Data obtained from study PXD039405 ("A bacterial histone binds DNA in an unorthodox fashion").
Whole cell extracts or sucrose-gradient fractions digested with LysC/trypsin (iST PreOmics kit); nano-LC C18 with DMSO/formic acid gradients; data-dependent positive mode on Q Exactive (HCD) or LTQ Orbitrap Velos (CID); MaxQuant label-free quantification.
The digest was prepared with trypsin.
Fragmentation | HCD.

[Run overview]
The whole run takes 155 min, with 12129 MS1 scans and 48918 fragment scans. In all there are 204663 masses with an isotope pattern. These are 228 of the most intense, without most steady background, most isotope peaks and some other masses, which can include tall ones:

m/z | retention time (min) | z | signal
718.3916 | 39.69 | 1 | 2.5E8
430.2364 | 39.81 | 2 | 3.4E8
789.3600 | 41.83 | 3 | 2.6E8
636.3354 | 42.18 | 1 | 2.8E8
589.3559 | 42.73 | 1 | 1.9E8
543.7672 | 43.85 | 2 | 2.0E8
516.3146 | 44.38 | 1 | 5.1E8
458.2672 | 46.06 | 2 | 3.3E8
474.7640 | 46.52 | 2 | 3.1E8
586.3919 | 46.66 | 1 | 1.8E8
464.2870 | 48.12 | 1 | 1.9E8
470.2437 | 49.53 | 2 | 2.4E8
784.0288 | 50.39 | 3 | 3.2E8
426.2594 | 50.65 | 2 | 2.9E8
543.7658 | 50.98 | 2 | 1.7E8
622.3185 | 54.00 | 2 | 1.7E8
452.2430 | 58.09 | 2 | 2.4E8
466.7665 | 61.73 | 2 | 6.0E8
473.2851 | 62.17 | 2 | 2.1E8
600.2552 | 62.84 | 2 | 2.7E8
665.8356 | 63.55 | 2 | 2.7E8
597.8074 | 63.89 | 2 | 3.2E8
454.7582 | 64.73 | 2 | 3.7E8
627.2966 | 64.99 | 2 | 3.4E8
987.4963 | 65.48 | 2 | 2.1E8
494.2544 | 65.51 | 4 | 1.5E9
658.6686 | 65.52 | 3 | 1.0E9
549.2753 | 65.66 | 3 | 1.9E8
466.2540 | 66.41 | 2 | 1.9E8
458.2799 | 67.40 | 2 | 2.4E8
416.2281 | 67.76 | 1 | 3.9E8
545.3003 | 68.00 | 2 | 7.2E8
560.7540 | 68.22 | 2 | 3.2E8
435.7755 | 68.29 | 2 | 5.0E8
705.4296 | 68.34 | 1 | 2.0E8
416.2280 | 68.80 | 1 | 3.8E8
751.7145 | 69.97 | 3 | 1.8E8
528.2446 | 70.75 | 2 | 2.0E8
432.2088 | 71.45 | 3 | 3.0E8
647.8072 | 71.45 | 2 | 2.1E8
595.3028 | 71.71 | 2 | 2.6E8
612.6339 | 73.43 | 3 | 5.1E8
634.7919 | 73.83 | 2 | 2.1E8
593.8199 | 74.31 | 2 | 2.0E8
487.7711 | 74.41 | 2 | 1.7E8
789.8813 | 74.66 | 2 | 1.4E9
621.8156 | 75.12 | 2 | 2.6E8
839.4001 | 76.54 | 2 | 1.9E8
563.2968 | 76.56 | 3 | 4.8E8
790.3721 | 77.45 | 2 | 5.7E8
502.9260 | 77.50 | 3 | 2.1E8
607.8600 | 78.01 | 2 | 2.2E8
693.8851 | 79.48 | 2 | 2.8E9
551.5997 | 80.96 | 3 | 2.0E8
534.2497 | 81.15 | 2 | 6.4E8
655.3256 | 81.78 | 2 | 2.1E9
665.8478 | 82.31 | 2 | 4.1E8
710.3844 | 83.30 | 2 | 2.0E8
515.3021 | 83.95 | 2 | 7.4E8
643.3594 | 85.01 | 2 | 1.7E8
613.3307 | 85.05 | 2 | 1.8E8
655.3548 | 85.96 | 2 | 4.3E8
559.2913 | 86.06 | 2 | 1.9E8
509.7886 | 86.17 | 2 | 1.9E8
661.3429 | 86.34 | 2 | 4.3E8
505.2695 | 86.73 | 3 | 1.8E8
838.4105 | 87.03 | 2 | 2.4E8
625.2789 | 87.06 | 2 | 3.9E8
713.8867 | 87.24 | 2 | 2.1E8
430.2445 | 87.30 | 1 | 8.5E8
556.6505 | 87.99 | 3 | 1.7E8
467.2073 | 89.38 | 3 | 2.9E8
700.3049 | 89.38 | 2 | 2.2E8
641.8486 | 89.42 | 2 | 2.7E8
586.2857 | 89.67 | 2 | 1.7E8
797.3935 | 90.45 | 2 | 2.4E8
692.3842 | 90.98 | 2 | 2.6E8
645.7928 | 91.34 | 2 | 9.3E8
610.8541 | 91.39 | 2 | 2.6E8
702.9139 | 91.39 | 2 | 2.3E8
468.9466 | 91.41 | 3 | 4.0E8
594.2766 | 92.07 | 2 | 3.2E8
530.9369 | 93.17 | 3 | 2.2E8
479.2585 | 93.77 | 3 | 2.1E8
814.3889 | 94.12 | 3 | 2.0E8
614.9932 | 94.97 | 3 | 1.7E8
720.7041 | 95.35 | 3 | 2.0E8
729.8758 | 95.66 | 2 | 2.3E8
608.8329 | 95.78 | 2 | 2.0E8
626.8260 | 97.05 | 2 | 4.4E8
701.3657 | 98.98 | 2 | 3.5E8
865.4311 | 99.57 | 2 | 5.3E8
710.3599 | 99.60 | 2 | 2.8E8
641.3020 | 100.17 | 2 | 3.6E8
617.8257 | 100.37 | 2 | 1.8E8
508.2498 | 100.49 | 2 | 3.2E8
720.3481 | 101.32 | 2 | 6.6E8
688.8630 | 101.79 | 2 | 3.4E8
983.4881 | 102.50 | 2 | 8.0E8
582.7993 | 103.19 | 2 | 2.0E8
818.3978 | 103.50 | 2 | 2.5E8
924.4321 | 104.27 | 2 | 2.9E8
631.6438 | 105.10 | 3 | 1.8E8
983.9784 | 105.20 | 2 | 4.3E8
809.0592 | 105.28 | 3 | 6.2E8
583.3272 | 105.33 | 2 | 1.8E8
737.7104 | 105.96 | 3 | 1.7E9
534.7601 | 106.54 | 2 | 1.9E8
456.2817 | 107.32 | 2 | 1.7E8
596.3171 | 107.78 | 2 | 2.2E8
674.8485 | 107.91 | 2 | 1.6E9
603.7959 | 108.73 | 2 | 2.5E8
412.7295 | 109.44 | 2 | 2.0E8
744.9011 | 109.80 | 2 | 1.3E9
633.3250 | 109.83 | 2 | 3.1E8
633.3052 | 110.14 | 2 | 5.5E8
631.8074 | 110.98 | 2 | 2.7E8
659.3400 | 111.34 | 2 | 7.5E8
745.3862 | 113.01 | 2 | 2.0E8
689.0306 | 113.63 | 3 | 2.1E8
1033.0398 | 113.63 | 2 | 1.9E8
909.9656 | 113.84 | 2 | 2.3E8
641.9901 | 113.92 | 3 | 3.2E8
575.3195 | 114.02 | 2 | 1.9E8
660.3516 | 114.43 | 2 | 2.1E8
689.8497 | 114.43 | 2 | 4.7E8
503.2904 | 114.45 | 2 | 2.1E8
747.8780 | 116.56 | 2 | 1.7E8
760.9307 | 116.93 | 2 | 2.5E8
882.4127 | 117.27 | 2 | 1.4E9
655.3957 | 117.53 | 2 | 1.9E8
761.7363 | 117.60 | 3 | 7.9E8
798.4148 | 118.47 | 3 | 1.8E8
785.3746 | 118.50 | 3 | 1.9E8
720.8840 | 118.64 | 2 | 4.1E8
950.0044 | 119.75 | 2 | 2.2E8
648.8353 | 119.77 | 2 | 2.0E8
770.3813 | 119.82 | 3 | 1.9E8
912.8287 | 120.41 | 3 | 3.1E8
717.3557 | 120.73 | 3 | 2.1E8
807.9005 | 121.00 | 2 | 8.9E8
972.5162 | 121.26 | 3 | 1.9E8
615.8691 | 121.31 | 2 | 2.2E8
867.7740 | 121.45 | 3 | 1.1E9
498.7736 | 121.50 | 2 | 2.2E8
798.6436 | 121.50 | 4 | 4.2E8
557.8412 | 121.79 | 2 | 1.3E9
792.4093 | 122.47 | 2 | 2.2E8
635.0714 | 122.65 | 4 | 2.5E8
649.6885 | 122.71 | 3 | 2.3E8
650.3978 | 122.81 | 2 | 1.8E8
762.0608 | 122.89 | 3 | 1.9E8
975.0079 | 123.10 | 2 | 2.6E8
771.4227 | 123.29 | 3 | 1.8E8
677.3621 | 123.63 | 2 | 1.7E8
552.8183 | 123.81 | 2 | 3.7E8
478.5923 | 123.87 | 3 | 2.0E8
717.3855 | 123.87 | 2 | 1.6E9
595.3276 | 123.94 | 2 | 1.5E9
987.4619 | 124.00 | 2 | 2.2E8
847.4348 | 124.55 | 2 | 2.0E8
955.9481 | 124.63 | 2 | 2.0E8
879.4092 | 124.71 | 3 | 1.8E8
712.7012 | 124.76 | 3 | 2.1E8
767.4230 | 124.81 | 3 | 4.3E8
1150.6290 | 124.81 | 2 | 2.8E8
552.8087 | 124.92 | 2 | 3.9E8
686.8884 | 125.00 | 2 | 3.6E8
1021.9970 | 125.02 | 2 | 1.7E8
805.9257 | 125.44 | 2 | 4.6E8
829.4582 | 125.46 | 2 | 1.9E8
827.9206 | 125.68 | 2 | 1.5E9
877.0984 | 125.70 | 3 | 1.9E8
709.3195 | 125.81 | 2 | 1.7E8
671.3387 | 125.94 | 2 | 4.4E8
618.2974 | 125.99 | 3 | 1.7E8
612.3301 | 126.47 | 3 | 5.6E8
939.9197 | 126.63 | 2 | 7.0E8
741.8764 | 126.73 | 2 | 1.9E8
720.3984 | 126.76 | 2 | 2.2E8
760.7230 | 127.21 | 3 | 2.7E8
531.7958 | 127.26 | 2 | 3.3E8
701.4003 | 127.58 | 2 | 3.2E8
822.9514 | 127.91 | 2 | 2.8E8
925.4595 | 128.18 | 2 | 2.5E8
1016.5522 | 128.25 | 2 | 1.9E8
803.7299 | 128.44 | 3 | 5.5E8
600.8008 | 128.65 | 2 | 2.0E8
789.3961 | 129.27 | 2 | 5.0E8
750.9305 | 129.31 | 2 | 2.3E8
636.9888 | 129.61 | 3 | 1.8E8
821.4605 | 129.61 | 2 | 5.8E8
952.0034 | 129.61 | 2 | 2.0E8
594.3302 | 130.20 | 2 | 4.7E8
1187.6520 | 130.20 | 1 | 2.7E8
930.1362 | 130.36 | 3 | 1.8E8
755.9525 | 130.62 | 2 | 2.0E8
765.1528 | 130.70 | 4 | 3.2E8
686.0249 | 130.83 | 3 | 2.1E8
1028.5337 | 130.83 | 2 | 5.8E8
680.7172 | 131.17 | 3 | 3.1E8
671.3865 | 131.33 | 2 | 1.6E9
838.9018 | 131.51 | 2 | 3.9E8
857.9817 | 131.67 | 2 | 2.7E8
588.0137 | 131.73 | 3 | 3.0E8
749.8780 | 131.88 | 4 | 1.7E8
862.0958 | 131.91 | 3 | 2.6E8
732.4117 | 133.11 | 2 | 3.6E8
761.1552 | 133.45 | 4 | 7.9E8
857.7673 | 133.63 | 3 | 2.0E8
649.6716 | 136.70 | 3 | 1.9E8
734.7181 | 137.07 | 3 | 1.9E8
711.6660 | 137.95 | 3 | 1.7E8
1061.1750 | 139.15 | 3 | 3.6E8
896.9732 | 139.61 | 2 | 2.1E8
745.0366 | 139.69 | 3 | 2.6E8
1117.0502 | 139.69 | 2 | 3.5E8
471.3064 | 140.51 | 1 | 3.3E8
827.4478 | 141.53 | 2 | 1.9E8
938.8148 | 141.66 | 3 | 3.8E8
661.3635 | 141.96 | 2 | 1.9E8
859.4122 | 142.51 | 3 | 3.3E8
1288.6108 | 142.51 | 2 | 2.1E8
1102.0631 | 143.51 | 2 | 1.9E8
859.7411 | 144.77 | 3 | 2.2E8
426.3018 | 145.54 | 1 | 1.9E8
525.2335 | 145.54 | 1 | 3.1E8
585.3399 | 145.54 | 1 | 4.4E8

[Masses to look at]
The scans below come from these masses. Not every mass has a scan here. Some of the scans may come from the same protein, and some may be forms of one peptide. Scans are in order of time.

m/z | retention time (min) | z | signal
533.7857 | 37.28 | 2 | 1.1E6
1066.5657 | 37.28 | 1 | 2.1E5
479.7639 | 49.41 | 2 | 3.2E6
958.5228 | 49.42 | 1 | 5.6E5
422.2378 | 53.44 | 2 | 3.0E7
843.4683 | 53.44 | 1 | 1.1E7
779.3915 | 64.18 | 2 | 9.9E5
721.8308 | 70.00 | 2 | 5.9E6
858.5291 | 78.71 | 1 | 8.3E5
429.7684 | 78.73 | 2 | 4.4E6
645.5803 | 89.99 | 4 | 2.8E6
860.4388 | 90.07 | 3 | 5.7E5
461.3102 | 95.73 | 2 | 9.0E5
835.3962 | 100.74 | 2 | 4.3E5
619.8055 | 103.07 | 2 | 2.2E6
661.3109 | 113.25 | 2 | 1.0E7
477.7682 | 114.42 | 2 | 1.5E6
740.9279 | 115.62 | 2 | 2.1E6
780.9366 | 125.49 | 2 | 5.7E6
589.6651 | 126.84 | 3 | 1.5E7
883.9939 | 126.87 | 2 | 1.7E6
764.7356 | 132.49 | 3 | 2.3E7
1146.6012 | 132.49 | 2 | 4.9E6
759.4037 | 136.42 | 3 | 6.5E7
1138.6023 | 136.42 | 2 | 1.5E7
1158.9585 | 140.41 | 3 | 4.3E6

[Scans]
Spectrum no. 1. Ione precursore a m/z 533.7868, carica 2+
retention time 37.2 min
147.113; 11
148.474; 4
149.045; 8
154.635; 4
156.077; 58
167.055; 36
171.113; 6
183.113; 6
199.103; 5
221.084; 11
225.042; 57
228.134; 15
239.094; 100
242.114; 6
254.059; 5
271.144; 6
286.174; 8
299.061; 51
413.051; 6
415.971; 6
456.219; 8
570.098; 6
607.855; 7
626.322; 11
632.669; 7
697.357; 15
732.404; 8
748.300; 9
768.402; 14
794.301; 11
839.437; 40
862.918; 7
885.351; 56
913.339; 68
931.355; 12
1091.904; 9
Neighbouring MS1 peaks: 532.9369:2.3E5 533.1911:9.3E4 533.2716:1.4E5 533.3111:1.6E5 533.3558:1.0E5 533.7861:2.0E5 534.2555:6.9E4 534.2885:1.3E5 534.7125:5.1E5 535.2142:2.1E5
Identified fragments: y_9 839.437; b_3 228.134; y_7 697.357; y_8 768.402; y_1 147.113; y_6 626.322; y_4 456.219
Proposed sequence: AGVAAAGIHGDK, probability 99%
Source protein: DEAD-box ATP-dependent RNA helicase RhpA (rhlE, Q6MR64)

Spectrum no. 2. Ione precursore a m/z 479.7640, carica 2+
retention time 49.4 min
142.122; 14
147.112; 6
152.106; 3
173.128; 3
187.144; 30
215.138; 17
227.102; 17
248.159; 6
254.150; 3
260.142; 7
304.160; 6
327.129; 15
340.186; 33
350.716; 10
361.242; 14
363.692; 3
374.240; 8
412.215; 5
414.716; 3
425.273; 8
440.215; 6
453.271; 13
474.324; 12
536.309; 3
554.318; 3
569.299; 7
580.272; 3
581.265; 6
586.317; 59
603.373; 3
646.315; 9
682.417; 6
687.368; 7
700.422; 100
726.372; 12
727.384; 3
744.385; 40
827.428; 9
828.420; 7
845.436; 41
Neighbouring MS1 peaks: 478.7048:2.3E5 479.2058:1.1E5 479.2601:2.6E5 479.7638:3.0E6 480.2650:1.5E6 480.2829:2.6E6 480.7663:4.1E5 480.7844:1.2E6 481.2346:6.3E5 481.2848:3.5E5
Identified fragments: y_5 586.317; y_8 845.436; y_7 744.385; a_2 187.144; b_2 215.138; internal PDN 327.129; y_7-H2O 726.372; y_8-H2O 827.428; y_3 374.240; y_6 687.368; y_5-NH3 569.299; y_8-NH3 828.420; internal PDNL 440.215; y_1 147.112; y_7-H2O^2 363.692; b_3-H2O 254.150
Proposed sequence: ITGTPDNLK, probability 99%
Source protein: YceI protein (yceI, Q6MP59)
Probable co-eluting peptide: MKPEILTK, 2+, precursor 480.28. Ions: y_2 248.159; b_2 260.142; y_3 361.242; y_4 474.324; y_5 603.373; y_6 700.422

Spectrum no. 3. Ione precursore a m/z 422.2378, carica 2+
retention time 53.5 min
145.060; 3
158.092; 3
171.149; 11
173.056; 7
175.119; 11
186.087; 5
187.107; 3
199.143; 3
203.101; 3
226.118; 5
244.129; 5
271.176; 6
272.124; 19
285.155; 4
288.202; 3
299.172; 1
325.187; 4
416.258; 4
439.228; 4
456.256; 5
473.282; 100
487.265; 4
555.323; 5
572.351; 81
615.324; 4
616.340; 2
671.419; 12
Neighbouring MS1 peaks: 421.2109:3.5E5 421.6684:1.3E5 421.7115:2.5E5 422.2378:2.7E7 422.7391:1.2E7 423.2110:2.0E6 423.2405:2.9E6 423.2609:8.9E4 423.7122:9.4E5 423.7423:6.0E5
Identified fragments: y_4 473.282; y_5 572.351; b_3 272.124; y_6 671.419; y_1 175.119; internal VV-CO 171.149; b_2 173.056; y_2-NH3 271.176; internal GQ 186.087; y_5-NH3 555.323; y_4-NH3 456.256; a_3 244.129; internal VGQ 285.155; y_3 416.258; y_2 288.202; internal VV 199.143; a_2 145.060; y_1-NH3 158.092; internal GQI 299.172
Proposed sequence: GDVVGQIR, probability 99%
Source protein: Asparaginase (Bd2485, Q6MKB9)

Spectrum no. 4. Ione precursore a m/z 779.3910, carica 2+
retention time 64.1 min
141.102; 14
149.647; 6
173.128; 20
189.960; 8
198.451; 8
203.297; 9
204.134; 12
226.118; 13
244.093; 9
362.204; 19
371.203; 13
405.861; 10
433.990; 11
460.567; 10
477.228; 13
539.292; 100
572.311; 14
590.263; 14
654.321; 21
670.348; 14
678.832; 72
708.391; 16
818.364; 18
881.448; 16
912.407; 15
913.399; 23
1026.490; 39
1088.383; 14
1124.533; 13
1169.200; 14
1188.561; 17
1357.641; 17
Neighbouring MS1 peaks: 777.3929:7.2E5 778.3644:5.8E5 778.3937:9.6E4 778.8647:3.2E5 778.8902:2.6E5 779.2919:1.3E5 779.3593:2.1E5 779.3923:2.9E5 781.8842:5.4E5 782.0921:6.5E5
Identified fragments: y_5 539.292; y_13^2 678.832; y_9-H2O 1026.490; y_6 654.321; a_2 173.128; y_11 1188.561; y_8 881.448; internal PAG 226.118; y_3 371.203
Proposed sequence: SIPAGSYNIDPAHSK isolated at M+1, probability 90%
Source protein: YceI protein (yceI, Q6MP59)

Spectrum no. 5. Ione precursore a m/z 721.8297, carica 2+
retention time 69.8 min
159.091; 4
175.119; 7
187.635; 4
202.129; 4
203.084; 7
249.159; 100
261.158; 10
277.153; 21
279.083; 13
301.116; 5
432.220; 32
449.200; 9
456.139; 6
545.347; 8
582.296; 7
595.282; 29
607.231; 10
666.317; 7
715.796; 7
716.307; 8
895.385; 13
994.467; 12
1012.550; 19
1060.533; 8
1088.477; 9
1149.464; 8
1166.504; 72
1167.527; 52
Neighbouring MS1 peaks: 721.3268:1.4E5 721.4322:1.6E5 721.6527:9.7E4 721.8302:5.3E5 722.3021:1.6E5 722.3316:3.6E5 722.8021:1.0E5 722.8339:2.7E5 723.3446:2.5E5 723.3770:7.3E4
Identified fragments: a_2 249.159; y_11 1166.504; y_4 432.220; y_5 595.282; b_2 277.153; y_8 895.385; y_9 994.467; y_2 261.158; b_4 449.200; y_11-NH3 1149.464; y_6 666.317
Proposed sequence: YLGDVNDAYGNNK, probability 99%
Source protein: YceI protein (yceI, Q6MP59)

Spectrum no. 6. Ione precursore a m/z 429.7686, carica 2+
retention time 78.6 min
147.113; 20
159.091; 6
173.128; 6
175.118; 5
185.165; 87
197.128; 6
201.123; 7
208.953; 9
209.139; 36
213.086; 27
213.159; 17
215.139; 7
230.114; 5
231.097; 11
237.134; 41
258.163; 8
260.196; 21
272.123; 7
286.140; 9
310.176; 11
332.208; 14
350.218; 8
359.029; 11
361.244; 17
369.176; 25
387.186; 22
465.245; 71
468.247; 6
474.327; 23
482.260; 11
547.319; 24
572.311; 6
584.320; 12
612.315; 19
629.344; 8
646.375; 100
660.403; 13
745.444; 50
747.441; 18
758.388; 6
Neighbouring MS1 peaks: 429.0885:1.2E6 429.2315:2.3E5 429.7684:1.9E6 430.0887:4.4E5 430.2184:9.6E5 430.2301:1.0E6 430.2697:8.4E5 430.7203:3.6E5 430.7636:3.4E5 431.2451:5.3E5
Identified fragments: y_6 646.375; a_2 185.165; y_7 745.444; y_4 474.327; internal GDLT 387.186; y_2 260.196; y_1 147.113; b_2 213.159; y_3 361.244; internal GDL 286.140; y_6-NH3 629.344; internal LT 215.139; internal VGD 272.123; internal LT-H2O 197.128
Proposed sequence: IVGDLTLK, probability 95%
Source protein: YceI protein (yceI, Q6MP59)

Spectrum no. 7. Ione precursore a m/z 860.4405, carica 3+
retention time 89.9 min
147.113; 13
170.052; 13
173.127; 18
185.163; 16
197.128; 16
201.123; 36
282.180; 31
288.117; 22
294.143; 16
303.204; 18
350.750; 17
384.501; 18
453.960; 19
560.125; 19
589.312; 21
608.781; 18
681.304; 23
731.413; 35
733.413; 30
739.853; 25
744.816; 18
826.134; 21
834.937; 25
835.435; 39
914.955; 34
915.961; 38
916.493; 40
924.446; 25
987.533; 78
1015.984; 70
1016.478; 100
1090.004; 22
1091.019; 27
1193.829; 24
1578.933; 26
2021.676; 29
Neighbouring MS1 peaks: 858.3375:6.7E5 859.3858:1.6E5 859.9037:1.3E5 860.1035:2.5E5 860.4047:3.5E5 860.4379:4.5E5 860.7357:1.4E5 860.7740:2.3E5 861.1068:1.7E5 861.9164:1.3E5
Identified fragments: y_10 987.533; y_9 916.493; b_2 201.123; y_7 731.413; b_3-H2O 282.180; b_17^2 924.446; b_13^2 739.853; a_2 173.127; y_3 303.204; y_1 147.113
Proposed sequence: VTVVEDHPFHSTEIANAPVMTVGK isolated at M+1, probability 90%
Source protein: DEAD-box ATP-dependent RNA helicase RhpA (rhlE, Q6MR64)

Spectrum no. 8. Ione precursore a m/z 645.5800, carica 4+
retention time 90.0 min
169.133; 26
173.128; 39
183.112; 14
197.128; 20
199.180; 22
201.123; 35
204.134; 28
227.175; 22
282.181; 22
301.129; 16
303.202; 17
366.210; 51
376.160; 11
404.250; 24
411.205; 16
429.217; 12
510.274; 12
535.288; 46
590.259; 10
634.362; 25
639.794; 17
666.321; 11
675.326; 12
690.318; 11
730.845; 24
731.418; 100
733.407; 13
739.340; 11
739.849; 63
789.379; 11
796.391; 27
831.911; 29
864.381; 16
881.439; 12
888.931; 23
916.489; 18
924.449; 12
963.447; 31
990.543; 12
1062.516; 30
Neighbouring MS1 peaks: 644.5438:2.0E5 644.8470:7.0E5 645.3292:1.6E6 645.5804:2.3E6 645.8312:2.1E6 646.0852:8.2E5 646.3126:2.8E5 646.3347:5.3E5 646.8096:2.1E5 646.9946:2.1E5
Identified fragments: y_7 731.418; b_13^2 739.849; y_7^2 366.210; y_5 535.288; a_2 173.128; b_2 201.123; b_15^2 831.911; y_2 204.134; b_14^2 796.391; internal PV-CO 169.133; y_6 634.362; b_13-H2O^2 730.845; y_4 404.250; b_16^2 888.931; b_3-H2O 282.181; internal PV 197.128; y_9 916.489; y_3 303.202; b_2-H2O 183.112; internal PVMT 429.217; b_17^2 924.449; b_12^2 675.326; b_12-H2O^2 666.321
Proposed sequence: VTVVEDHPFHSTEIANAPVMTVGK isolated at M+1, probability 99%
Source protein: DEAD-box ATP-dependent RNA helicase RhpA (rhlE, Q6MR64)

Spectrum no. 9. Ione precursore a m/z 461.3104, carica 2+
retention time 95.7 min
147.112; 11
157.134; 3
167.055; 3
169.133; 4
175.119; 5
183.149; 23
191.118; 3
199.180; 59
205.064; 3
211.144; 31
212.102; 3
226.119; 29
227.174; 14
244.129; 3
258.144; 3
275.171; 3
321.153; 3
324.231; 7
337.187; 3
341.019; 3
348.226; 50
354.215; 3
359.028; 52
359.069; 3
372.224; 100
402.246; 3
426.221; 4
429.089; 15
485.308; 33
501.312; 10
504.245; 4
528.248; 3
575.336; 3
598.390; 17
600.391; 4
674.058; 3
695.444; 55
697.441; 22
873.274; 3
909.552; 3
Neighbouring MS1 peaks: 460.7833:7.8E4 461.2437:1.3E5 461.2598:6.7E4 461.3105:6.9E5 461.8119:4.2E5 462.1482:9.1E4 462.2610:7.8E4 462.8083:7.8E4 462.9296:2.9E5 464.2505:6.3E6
Identified fragments: y_3 372.224; a_2 199.180; y_6 695.444; y_6^2 348.226; y_4 485.308; internal LP 211.144; internal PQ 226.119; internal LP-CO 183.149; y_5 598.390; b_2 227.174; y_1 147.112; b_3 324.231; y_3-H2O 354.215; y_2 275.171; y_2-NH3 258.144
Proposed sequence: ILPLLPQK, probability 99%
Source protein: DEAD-box ATP-dependent RNA helicase RhpA (rhlE, Q6MR64)

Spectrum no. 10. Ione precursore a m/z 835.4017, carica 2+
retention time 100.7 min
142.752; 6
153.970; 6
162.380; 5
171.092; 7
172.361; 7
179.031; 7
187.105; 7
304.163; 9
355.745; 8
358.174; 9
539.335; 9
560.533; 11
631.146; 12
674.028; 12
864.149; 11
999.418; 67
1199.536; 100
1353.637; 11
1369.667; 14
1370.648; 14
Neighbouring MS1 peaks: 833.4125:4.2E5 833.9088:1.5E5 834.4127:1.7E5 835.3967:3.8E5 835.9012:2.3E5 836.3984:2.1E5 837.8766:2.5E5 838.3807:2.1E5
Identified fragments: y_10 1199.536; y_8 999.418; y_12 1369.667; y_2 304.163; b_5 358.174
Proposed sequence: AGATGISISFC(cam)TAEER, probability 90%
Source protein: DEAD-box ATP-dependent RNA helicase RhpA (rhlE, Q6MR64)

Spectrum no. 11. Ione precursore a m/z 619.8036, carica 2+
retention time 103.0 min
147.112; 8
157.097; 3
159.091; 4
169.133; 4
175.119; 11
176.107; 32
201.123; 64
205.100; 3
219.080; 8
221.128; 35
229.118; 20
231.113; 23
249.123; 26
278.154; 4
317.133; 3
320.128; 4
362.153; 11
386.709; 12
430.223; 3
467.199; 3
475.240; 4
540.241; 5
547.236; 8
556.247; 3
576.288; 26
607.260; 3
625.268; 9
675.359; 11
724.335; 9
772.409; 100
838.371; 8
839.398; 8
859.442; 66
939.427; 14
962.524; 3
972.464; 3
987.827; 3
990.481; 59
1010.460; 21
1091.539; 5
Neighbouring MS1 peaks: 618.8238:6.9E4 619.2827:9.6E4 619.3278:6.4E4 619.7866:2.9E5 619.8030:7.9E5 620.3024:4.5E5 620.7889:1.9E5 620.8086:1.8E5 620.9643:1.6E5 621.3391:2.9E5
Identified fragments: y_6 772.409; y_7 859.442; internal VT 201.123; y_8 990.481; a_2 221.128; b_2 249.123; y_4 576.288; b_2-H2O 231.113; y_6^2 386.709; b_3-H2O 362.153; y_1 175.119; y_5 675.359; internal MS 219.080; y_9 1091.539; W immonium 159.091; internal TMS 320.128; y_3 475.240; b_4 467.199; y_8-H2O 972.464; y_7^2 430.223
Proposed sequence: FTMSPVTNWR, probability 99%
Source protein: Asparaginase (Bd2485, Q6MKB9)

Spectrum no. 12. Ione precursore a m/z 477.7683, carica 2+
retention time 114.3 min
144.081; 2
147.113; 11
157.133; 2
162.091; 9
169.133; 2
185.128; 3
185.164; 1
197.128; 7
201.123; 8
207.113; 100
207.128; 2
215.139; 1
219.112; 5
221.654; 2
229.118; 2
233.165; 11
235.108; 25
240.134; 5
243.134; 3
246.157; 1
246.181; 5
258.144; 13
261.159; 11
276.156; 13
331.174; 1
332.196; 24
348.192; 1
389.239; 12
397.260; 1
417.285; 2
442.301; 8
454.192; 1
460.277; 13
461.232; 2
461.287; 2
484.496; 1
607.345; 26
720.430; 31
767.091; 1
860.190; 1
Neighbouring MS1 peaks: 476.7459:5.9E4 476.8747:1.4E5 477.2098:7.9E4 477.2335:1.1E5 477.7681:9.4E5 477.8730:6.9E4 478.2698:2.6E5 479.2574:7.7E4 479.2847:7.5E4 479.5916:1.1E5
Identified fragments: a_2 207.113; y_6 720.430; y_5 607.345; b_2 235.108; internal LFA 332.196; y_2 276.156; y_4 460.277; y_2-H2O 258.144; y_3 389.239; internal FL-CO 233.165; y_1 147.113; internal FL 261.159; internal FA 219.112; internal AI 185.128; internal IE 243.134; internal AI-CO 157.133; internal IE-CO 215.139; b_3 348.192
Proposed sequence: SFLFAIEK, probability 99%
Source protein: DEAD-box ATP-dependent RNA helicase RhpA (rhlE, Q6MR64)

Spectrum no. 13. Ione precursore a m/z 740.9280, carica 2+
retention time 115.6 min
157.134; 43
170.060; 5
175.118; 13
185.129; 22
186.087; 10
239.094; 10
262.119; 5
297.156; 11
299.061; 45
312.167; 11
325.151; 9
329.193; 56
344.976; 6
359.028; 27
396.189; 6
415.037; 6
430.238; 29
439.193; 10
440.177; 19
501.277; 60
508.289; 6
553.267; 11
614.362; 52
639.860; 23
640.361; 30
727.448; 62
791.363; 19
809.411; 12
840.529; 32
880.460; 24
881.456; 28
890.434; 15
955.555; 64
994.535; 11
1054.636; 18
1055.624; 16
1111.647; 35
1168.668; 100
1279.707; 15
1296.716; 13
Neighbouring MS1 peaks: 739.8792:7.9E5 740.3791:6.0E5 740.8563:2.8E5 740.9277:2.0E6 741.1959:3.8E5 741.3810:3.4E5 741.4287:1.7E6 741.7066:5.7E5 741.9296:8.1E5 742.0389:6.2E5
Identified fragments: y_12 1168.668; y_9 955.555; y_7 727.448; y_5 501.277; y_3 329.193; y_6 614.362; a_2 157.134; y_11 1111.647; y_8 840.529; y_13-H2O^2+i 640.361; y_4 430.238; y_13-H2O^2 639.860; b_2 185.129; y_13-NH3 1279.707; y_1 175.118; y_13 1296.716; y_3-NH3 312.167; internal QG 186.087; b_6-H2O 508.289
Proposed sequence: ALQGGVDILIATPGR, probability 99%
Source protein: DEAD-box ATP-dependent RNA helicase RhpA (rhlE, Q6MR64)

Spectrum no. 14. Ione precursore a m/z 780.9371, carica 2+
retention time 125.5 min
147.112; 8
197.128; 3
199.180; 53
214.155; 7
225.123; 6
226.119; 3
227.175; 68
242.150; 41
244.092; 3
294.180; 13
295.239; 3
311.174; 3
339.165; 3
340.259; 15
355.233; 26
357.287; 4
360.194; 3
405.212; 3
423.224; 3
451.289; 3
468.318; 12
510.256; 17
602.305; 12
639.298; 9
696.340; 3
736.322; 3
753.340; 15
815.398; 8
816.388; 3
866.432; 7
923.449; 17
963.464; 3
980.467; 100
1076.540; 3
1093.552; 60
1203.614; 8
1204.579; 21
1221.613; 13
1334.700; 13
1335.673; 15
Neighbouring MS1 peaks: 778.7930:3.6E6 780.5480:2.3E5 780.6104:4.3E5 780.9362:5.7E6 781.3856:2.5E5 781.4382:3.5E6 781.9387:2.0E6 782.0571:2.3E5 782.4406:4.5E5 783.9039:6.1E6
Identified fragments: y_9 980.467; b_2 227.175; y_10 1093.552; a_2 199.180; internal LQ 242.150; internal LLQ 355.233; y_11-NH3 1204.579; y_4 510.256; y_8 923.449; b_3 340.259; y_6 753.340; y_11 1221.613; y_12 1334.700; y_2 294.180; b_4 468.318; y_11-H2O^2 602.305; y_5 639.298; y_1 147.112; y_7 866.432; internal LQ-CO 214.155; y_3-H2O 405.212; internal NE 244.092; b_4-NH3 451.289; y_3 423.224
Proposed sequence: LLLQLGGLNESEFK, probability 99%
Source protein: Asparaginase (Bd2485, Q6MKB9)

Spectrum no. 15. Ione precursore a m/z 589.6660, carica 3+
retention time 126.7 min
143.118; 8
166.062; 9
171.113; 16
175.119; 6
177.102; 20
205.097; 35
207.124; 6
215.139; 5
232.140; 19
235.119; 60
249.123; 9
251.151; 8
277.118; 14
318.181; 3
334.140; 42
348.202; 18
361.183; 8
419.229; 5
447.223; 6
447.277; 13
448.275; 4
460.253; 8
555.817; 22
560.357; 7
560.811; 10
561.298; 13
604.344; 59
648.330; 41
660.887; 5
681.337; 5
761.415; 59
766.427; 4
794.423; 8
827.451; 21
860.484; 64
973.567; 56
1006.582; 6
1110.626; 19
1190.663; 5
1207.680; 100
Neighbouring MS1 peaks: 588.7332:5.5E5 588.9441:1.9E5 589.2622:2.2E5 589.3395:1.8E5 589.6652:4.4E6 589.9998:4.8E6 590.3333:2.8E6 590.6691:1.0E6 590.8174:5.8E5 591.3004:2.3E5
Identified fragments: y_11 1207.680; y_8 860.484; internal PH 235.119; y_11^2 604.344; y_7 761.415; y_9 973.567; internal GFE 334.140; y_6 648.330; internal GF 205.097; y_10^2 555.817; y_15^2 827.451; internal GF-CO 177.102; y_10 1110.626; y_2 232.140; internal IPH 348.202; b_2 171.113; internal FE 277.118; y_5 561.298; internal FE-CO 249.123; b_7 794.423; y_3 361.183; internal HL 251.151; y_4 460.253; a_2 143.118; internal PHLVI 560.357; b_4 447.223; y_1 175.119; internal PH-CO 207.124; y_12^2 660.887; y_11-NH3 1190.663; a_4 419.229; a_7 766.427; b_3 318.181
Proposed sequence: IGFEIPHLVISTVEGR, probability 99%
Source protein: YceI protein (yceI, Q6MP59)

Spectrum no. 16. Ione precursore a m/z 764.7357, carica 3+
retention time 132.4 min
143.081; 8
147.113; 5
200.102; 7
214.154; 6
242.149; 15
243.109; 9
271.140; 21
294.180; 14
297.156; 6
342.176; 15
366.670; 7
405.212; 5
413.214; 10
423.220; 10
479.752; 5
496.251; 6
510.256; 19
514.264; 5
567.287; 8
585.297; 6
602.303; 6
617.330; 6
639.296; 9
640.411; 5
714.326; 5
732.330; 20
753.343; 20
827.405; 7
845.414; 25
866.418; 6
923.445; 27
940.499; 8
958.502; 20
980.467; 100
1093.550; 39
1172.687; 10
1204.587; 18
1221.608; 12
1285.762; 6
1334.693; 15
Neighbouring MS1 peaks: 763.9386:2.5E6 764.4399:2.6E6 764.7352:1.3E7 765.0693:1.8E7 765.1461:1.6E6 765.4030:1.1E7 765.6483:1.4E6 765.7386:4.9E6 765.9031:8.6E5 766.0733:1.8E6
Against scan 14, the neutral mass is about 731.33 Da heavier. The peaks in common include that scan's y_5, y_6, y_7, y_8, y_9, y_10, y_11 and y_12. Shifted by that mass: that scan's b_2 to 958.502 (b_10 here).
Identified fragments: y_9 980.467; y_10 1093.550; y_8 923.445; b_9 845.414; b_3 271.140; b_8 732.330; b_10 958.502; y_6 753.343; y_4 510.256; y_11-NH3 1204.587; b_4 342.176; internal LQ 242.149; y_12 1334.693; y_2 294.180; y_11 1221.608; y_3 423.220; b_5 413.214; y_5 639.296; y_17^2 940.499; b_7-H2O 567.287; b_2 143.081; b_9-H2O 827.405; internal AQ 200.102; y_7 866.418; b_6-H2O 496.251; y_11-H2O^2 602.303; b_7 585.297; internal LQ-CO 214.154; y_1 147.113; b_6 514.264; b_8-H2O 714.326; y_3-H2O 405.212
Proposed sequence: AAQAATAM(ox)LLLQLGGLNESEFK, probability 99%
Source protein: Asparaginase (Bd2485, Q6MKB9)

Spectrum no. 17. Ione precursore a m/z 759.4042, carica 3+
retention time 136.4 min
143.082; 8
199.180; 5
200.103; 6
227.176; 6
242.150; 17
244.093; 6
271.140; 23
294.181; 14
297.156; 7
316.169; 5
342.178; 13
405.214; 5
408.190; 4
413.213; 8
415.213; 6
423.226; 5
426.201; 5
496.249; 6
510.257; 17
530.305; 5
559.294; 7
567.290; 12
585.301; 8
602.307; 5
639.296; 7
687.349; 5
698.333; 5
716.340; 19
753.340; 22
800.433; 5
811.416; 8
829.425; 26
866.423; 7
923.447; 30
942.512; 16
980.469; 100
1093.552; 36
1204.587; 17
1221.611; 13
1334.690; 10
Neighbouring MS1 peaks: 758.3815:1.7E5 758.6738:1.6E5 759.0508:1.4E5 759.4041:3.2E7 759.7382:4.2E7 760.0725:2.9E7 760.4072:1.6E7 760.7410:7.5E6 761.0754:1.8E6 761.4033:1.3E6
Against scan 16, the neutral mass is about 15.99 Da lighter. Recurring here: scan 16's y_5, y_6, y_7, y_8, y_9, y_10, y_11 and y_12. Moved by the same mass: scan 16's b_8 to 716.340, b_9 to 829.425, b_10 to 942.512.
Identified fragments: y_9 980.469; y_10 1093.552; y_8 923.447; b_9 829.425; b_3 271.140; y_6 753.340; b_8 716.340; y_11-NH3 1204.587; y_4 510.257; internal LQ 242.150; b_10 942.512; y_2 294.181; b_4 342.178; y_11 1221.611; b_7-H2O 567.290; y_12 1334.690; b_7 585.301; b_9-H2O 811.416; b_5 413.213; b_2 143.082; y_7 866.423; y_5 639.296; b_6-H2O 496.249; internal NE 244.093; internal AQ 200.103; internal LL 227.176; y_3-H2O 405.214; internal AML 316.169; b_8-H2O 698.333; y_11-H2O^2 602.307; internal LL-CO 199.180; y_3 423.226
Proposed sequence: AAQAATAMLLLQLGGLNESEFK, probability 99%
Source protein: Asparaginase (Bd2485, Q6MKB9)

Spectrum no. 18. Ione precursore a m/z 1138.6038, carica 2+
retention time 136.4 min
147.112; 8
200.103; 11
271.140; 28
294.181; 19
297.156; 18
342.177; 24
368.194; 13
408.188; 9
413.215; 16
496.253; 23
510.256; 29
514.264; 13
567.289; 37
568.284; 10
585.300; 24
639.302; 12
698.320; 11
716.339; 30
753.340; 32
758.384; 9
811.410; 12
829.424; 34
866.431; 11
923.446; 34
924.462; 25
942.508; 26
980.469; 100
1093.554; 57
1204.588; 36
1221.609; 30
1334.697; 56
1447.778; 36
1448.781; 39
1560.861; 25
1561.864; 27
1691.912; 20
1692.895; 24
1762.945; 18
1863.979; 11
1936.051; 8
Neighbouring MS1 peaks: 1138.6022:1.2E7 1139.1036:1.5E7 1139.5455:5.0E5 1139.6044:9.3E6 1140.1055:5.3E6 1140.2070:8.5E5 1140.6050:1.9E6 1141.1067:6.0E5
The same neutral mass as scan 17, in a different charge state and at about the same time. The peaks in common include scan 17's y_5, y_6, y_7, y_8, y_9, y_10, y_11 and y_12.
Identified fragments: y_9 980.469; y_10 1093.554; y_12 1334.697; y_13+i 1448.781; b_7-H2O 567.289; y_11-NH3 1204.588; y_13 1447.778; y_8 923.446; b_9 829.424; y_6 753.340; b_8 716.339; y_11 1221.609; y_4 510.256; b_3 271.140; y_14+i 1561.864; b_10 942.508; y_14 1560.861; b_4 342.177; b_7 585.300; b_6-H2O 496.253; y_15 1691.912; y_2 294.181; y_16 1762.945; b_5 413.215; b_6 514.264; y_5 639.302; b_9-H2O 811.410; y_17 1863.979; y_7 866.431; internal AQ 200.103; y_1 147.112
Proposed sequence: AAQAATAMLLLQLGGLNESEFK, probability 99%
Source protein: Asparaginase (Bd2485, Q6MKB9)

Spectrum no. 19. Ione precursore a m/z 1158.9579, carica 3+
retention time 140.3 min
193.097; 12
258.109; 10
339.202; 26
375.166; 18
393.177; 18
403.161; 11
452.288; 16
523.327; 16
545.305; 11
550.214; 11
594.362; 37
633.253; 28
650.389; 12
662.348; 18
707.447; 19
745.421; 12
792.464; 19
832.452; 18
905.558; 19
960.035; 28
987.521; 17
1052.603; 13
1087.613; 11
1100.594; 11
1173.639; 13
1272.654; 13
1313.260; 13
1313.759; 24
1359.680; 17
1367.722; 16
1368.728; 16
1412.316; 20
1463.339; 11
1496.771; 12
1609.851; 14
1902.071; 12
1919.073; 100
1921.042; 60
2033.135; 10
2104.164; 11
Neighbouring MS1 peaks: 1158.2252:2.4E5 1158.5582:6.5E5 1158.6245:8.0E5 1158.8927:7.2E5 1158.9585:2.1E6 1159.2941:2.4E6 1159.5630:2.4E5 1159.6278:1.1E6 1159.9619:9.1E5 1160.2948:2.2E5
Identified fragments: y_19 1919.073; internal PIQLAA 594.362; b_6-H2O 633.253; y_19^2 960.035; internal PIQ 339.202; y_26^2+i 1313.759; y_28^2 1412.316; y_7 662.348; y_9 832.452; y_14+i 1368.728; internal PIQL 452.288; internal PIQLA 523.327; y_14 1367.722; y_16 1609.851; y_12 1173.639; y_26^2 1313.260; y_15 1496.771; internal PTPIQL 650.389; b_4-H2O 403.161; y_22^2 1087.613; b_5 550.214; b_3 258.109
Proposed sequence: EAGYETPTPIQLAAIPVILEGHDLLGIAQTGTGK isolated at M+1, probability 90%
Source protein: DEAD-box ATP-dependent RNA helicase RhpA (rhlE, Q6MR64)

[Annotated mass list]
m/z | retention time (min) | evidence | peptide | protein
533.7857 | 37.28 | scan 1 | AGVAAAGIHGDK | rhlE
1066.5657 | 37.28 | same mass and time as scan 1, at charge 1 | AGVAAAGIHGDK | rhlE
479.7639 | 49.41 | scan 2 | ITGTPDNLK | yceI
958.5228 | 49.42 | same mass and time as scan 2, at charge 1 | ITGTPDNLK | yceI
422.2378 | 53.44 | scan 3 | GDVVGQIR | Asparaginase (Q6MKB9)
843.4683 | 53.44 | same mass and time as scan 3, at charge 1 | GDVVGQIR | Asparaginase (Q6MKB9)
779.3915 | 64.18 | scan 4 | SIPAGSYNIDPAHSK isolated at M+1 | yceI
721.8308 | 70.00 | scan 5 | YLGDVNDAYGNNK | yceI
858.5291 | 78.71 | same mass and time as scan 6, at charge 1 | IVGDLTLK | yceI
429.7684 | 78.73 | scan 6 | IVGDLTLK | yceI
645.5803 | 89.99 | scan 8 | VTVVEDHPFHSTEIANAPVMTVGK isolated at M+1 | rhlE
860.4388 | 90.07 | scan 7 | VTVVEDHPFHSTEIANAPVMTVGK isolated at M+1 | rhlE
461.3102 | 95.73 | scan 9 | ILPLLPQK | rhlE
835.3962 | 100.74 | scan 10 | AGATGISISFC(cam)TAEER | rhlE
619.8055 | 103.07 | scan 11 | FTMSPVTNWR | Asparaginase (Q6MKB9)
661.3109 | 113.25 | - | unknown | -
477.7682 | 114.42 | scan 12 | SFLFAIEK | rhlE
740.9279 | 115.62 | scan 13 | ALQGGVDILIATPGR | rhlE
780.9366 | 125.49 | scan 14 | LLLQLGGLNESEFK | Asparaginase (Q6MKB9)
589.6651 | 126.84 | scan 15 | IGFEIPHLVISTVEGR | yceI
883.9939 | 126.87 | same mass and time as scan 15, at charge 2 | IGFEIPHLVISTVEGR | yceI
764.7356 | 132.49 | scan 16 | AAQAATAM(ox)LLLQLGGLNESEFK | Asparaginase (Q6MKB9)
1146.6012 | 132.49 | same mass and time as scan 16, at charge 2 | AAQAATAM(ox)LLLQLGGLNESEFK | Asparaginase (Q6MKB9)
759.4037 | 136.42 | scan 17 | AAQAATAMLLLQLGGLNESEFK | Asparaginase (Q6MKB9)
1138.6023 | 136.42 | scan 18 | AAQAATAMLLLQLGGLNESEFK | Asparaginase (Q6MKB9)
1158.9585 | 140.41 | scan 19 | EAGYETPTPIQLAAIPVILEGHDLLGIAQTGTGK isolated at M+1 | rhlE

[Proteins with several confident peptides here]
- Scans 1, 7, 8, 9, 10, 12, 13 and 19: 7 peptides of DEAD-box ATP-dependent RNA helicase RhpA (rhlE, Q6MR64). These scans cover residues 21-54, 123-137, 175-182, 270-281, 341-364 and 370-393 of its 505 residues.
- Scans 2, 4, 5, 6 and 15: 5 peptides of YceI protein (yceI, Q6MP59). These scans cover residues 21-51, 111-127 and 139-151 of its 199 residues.
- Scans 3, 11, 14, 16, 17 and 18: 4 peptides of Asparaginase (Bd2485, Q6MKB9). These scans cover residues 314-335 and 340-357 of its 362 residues.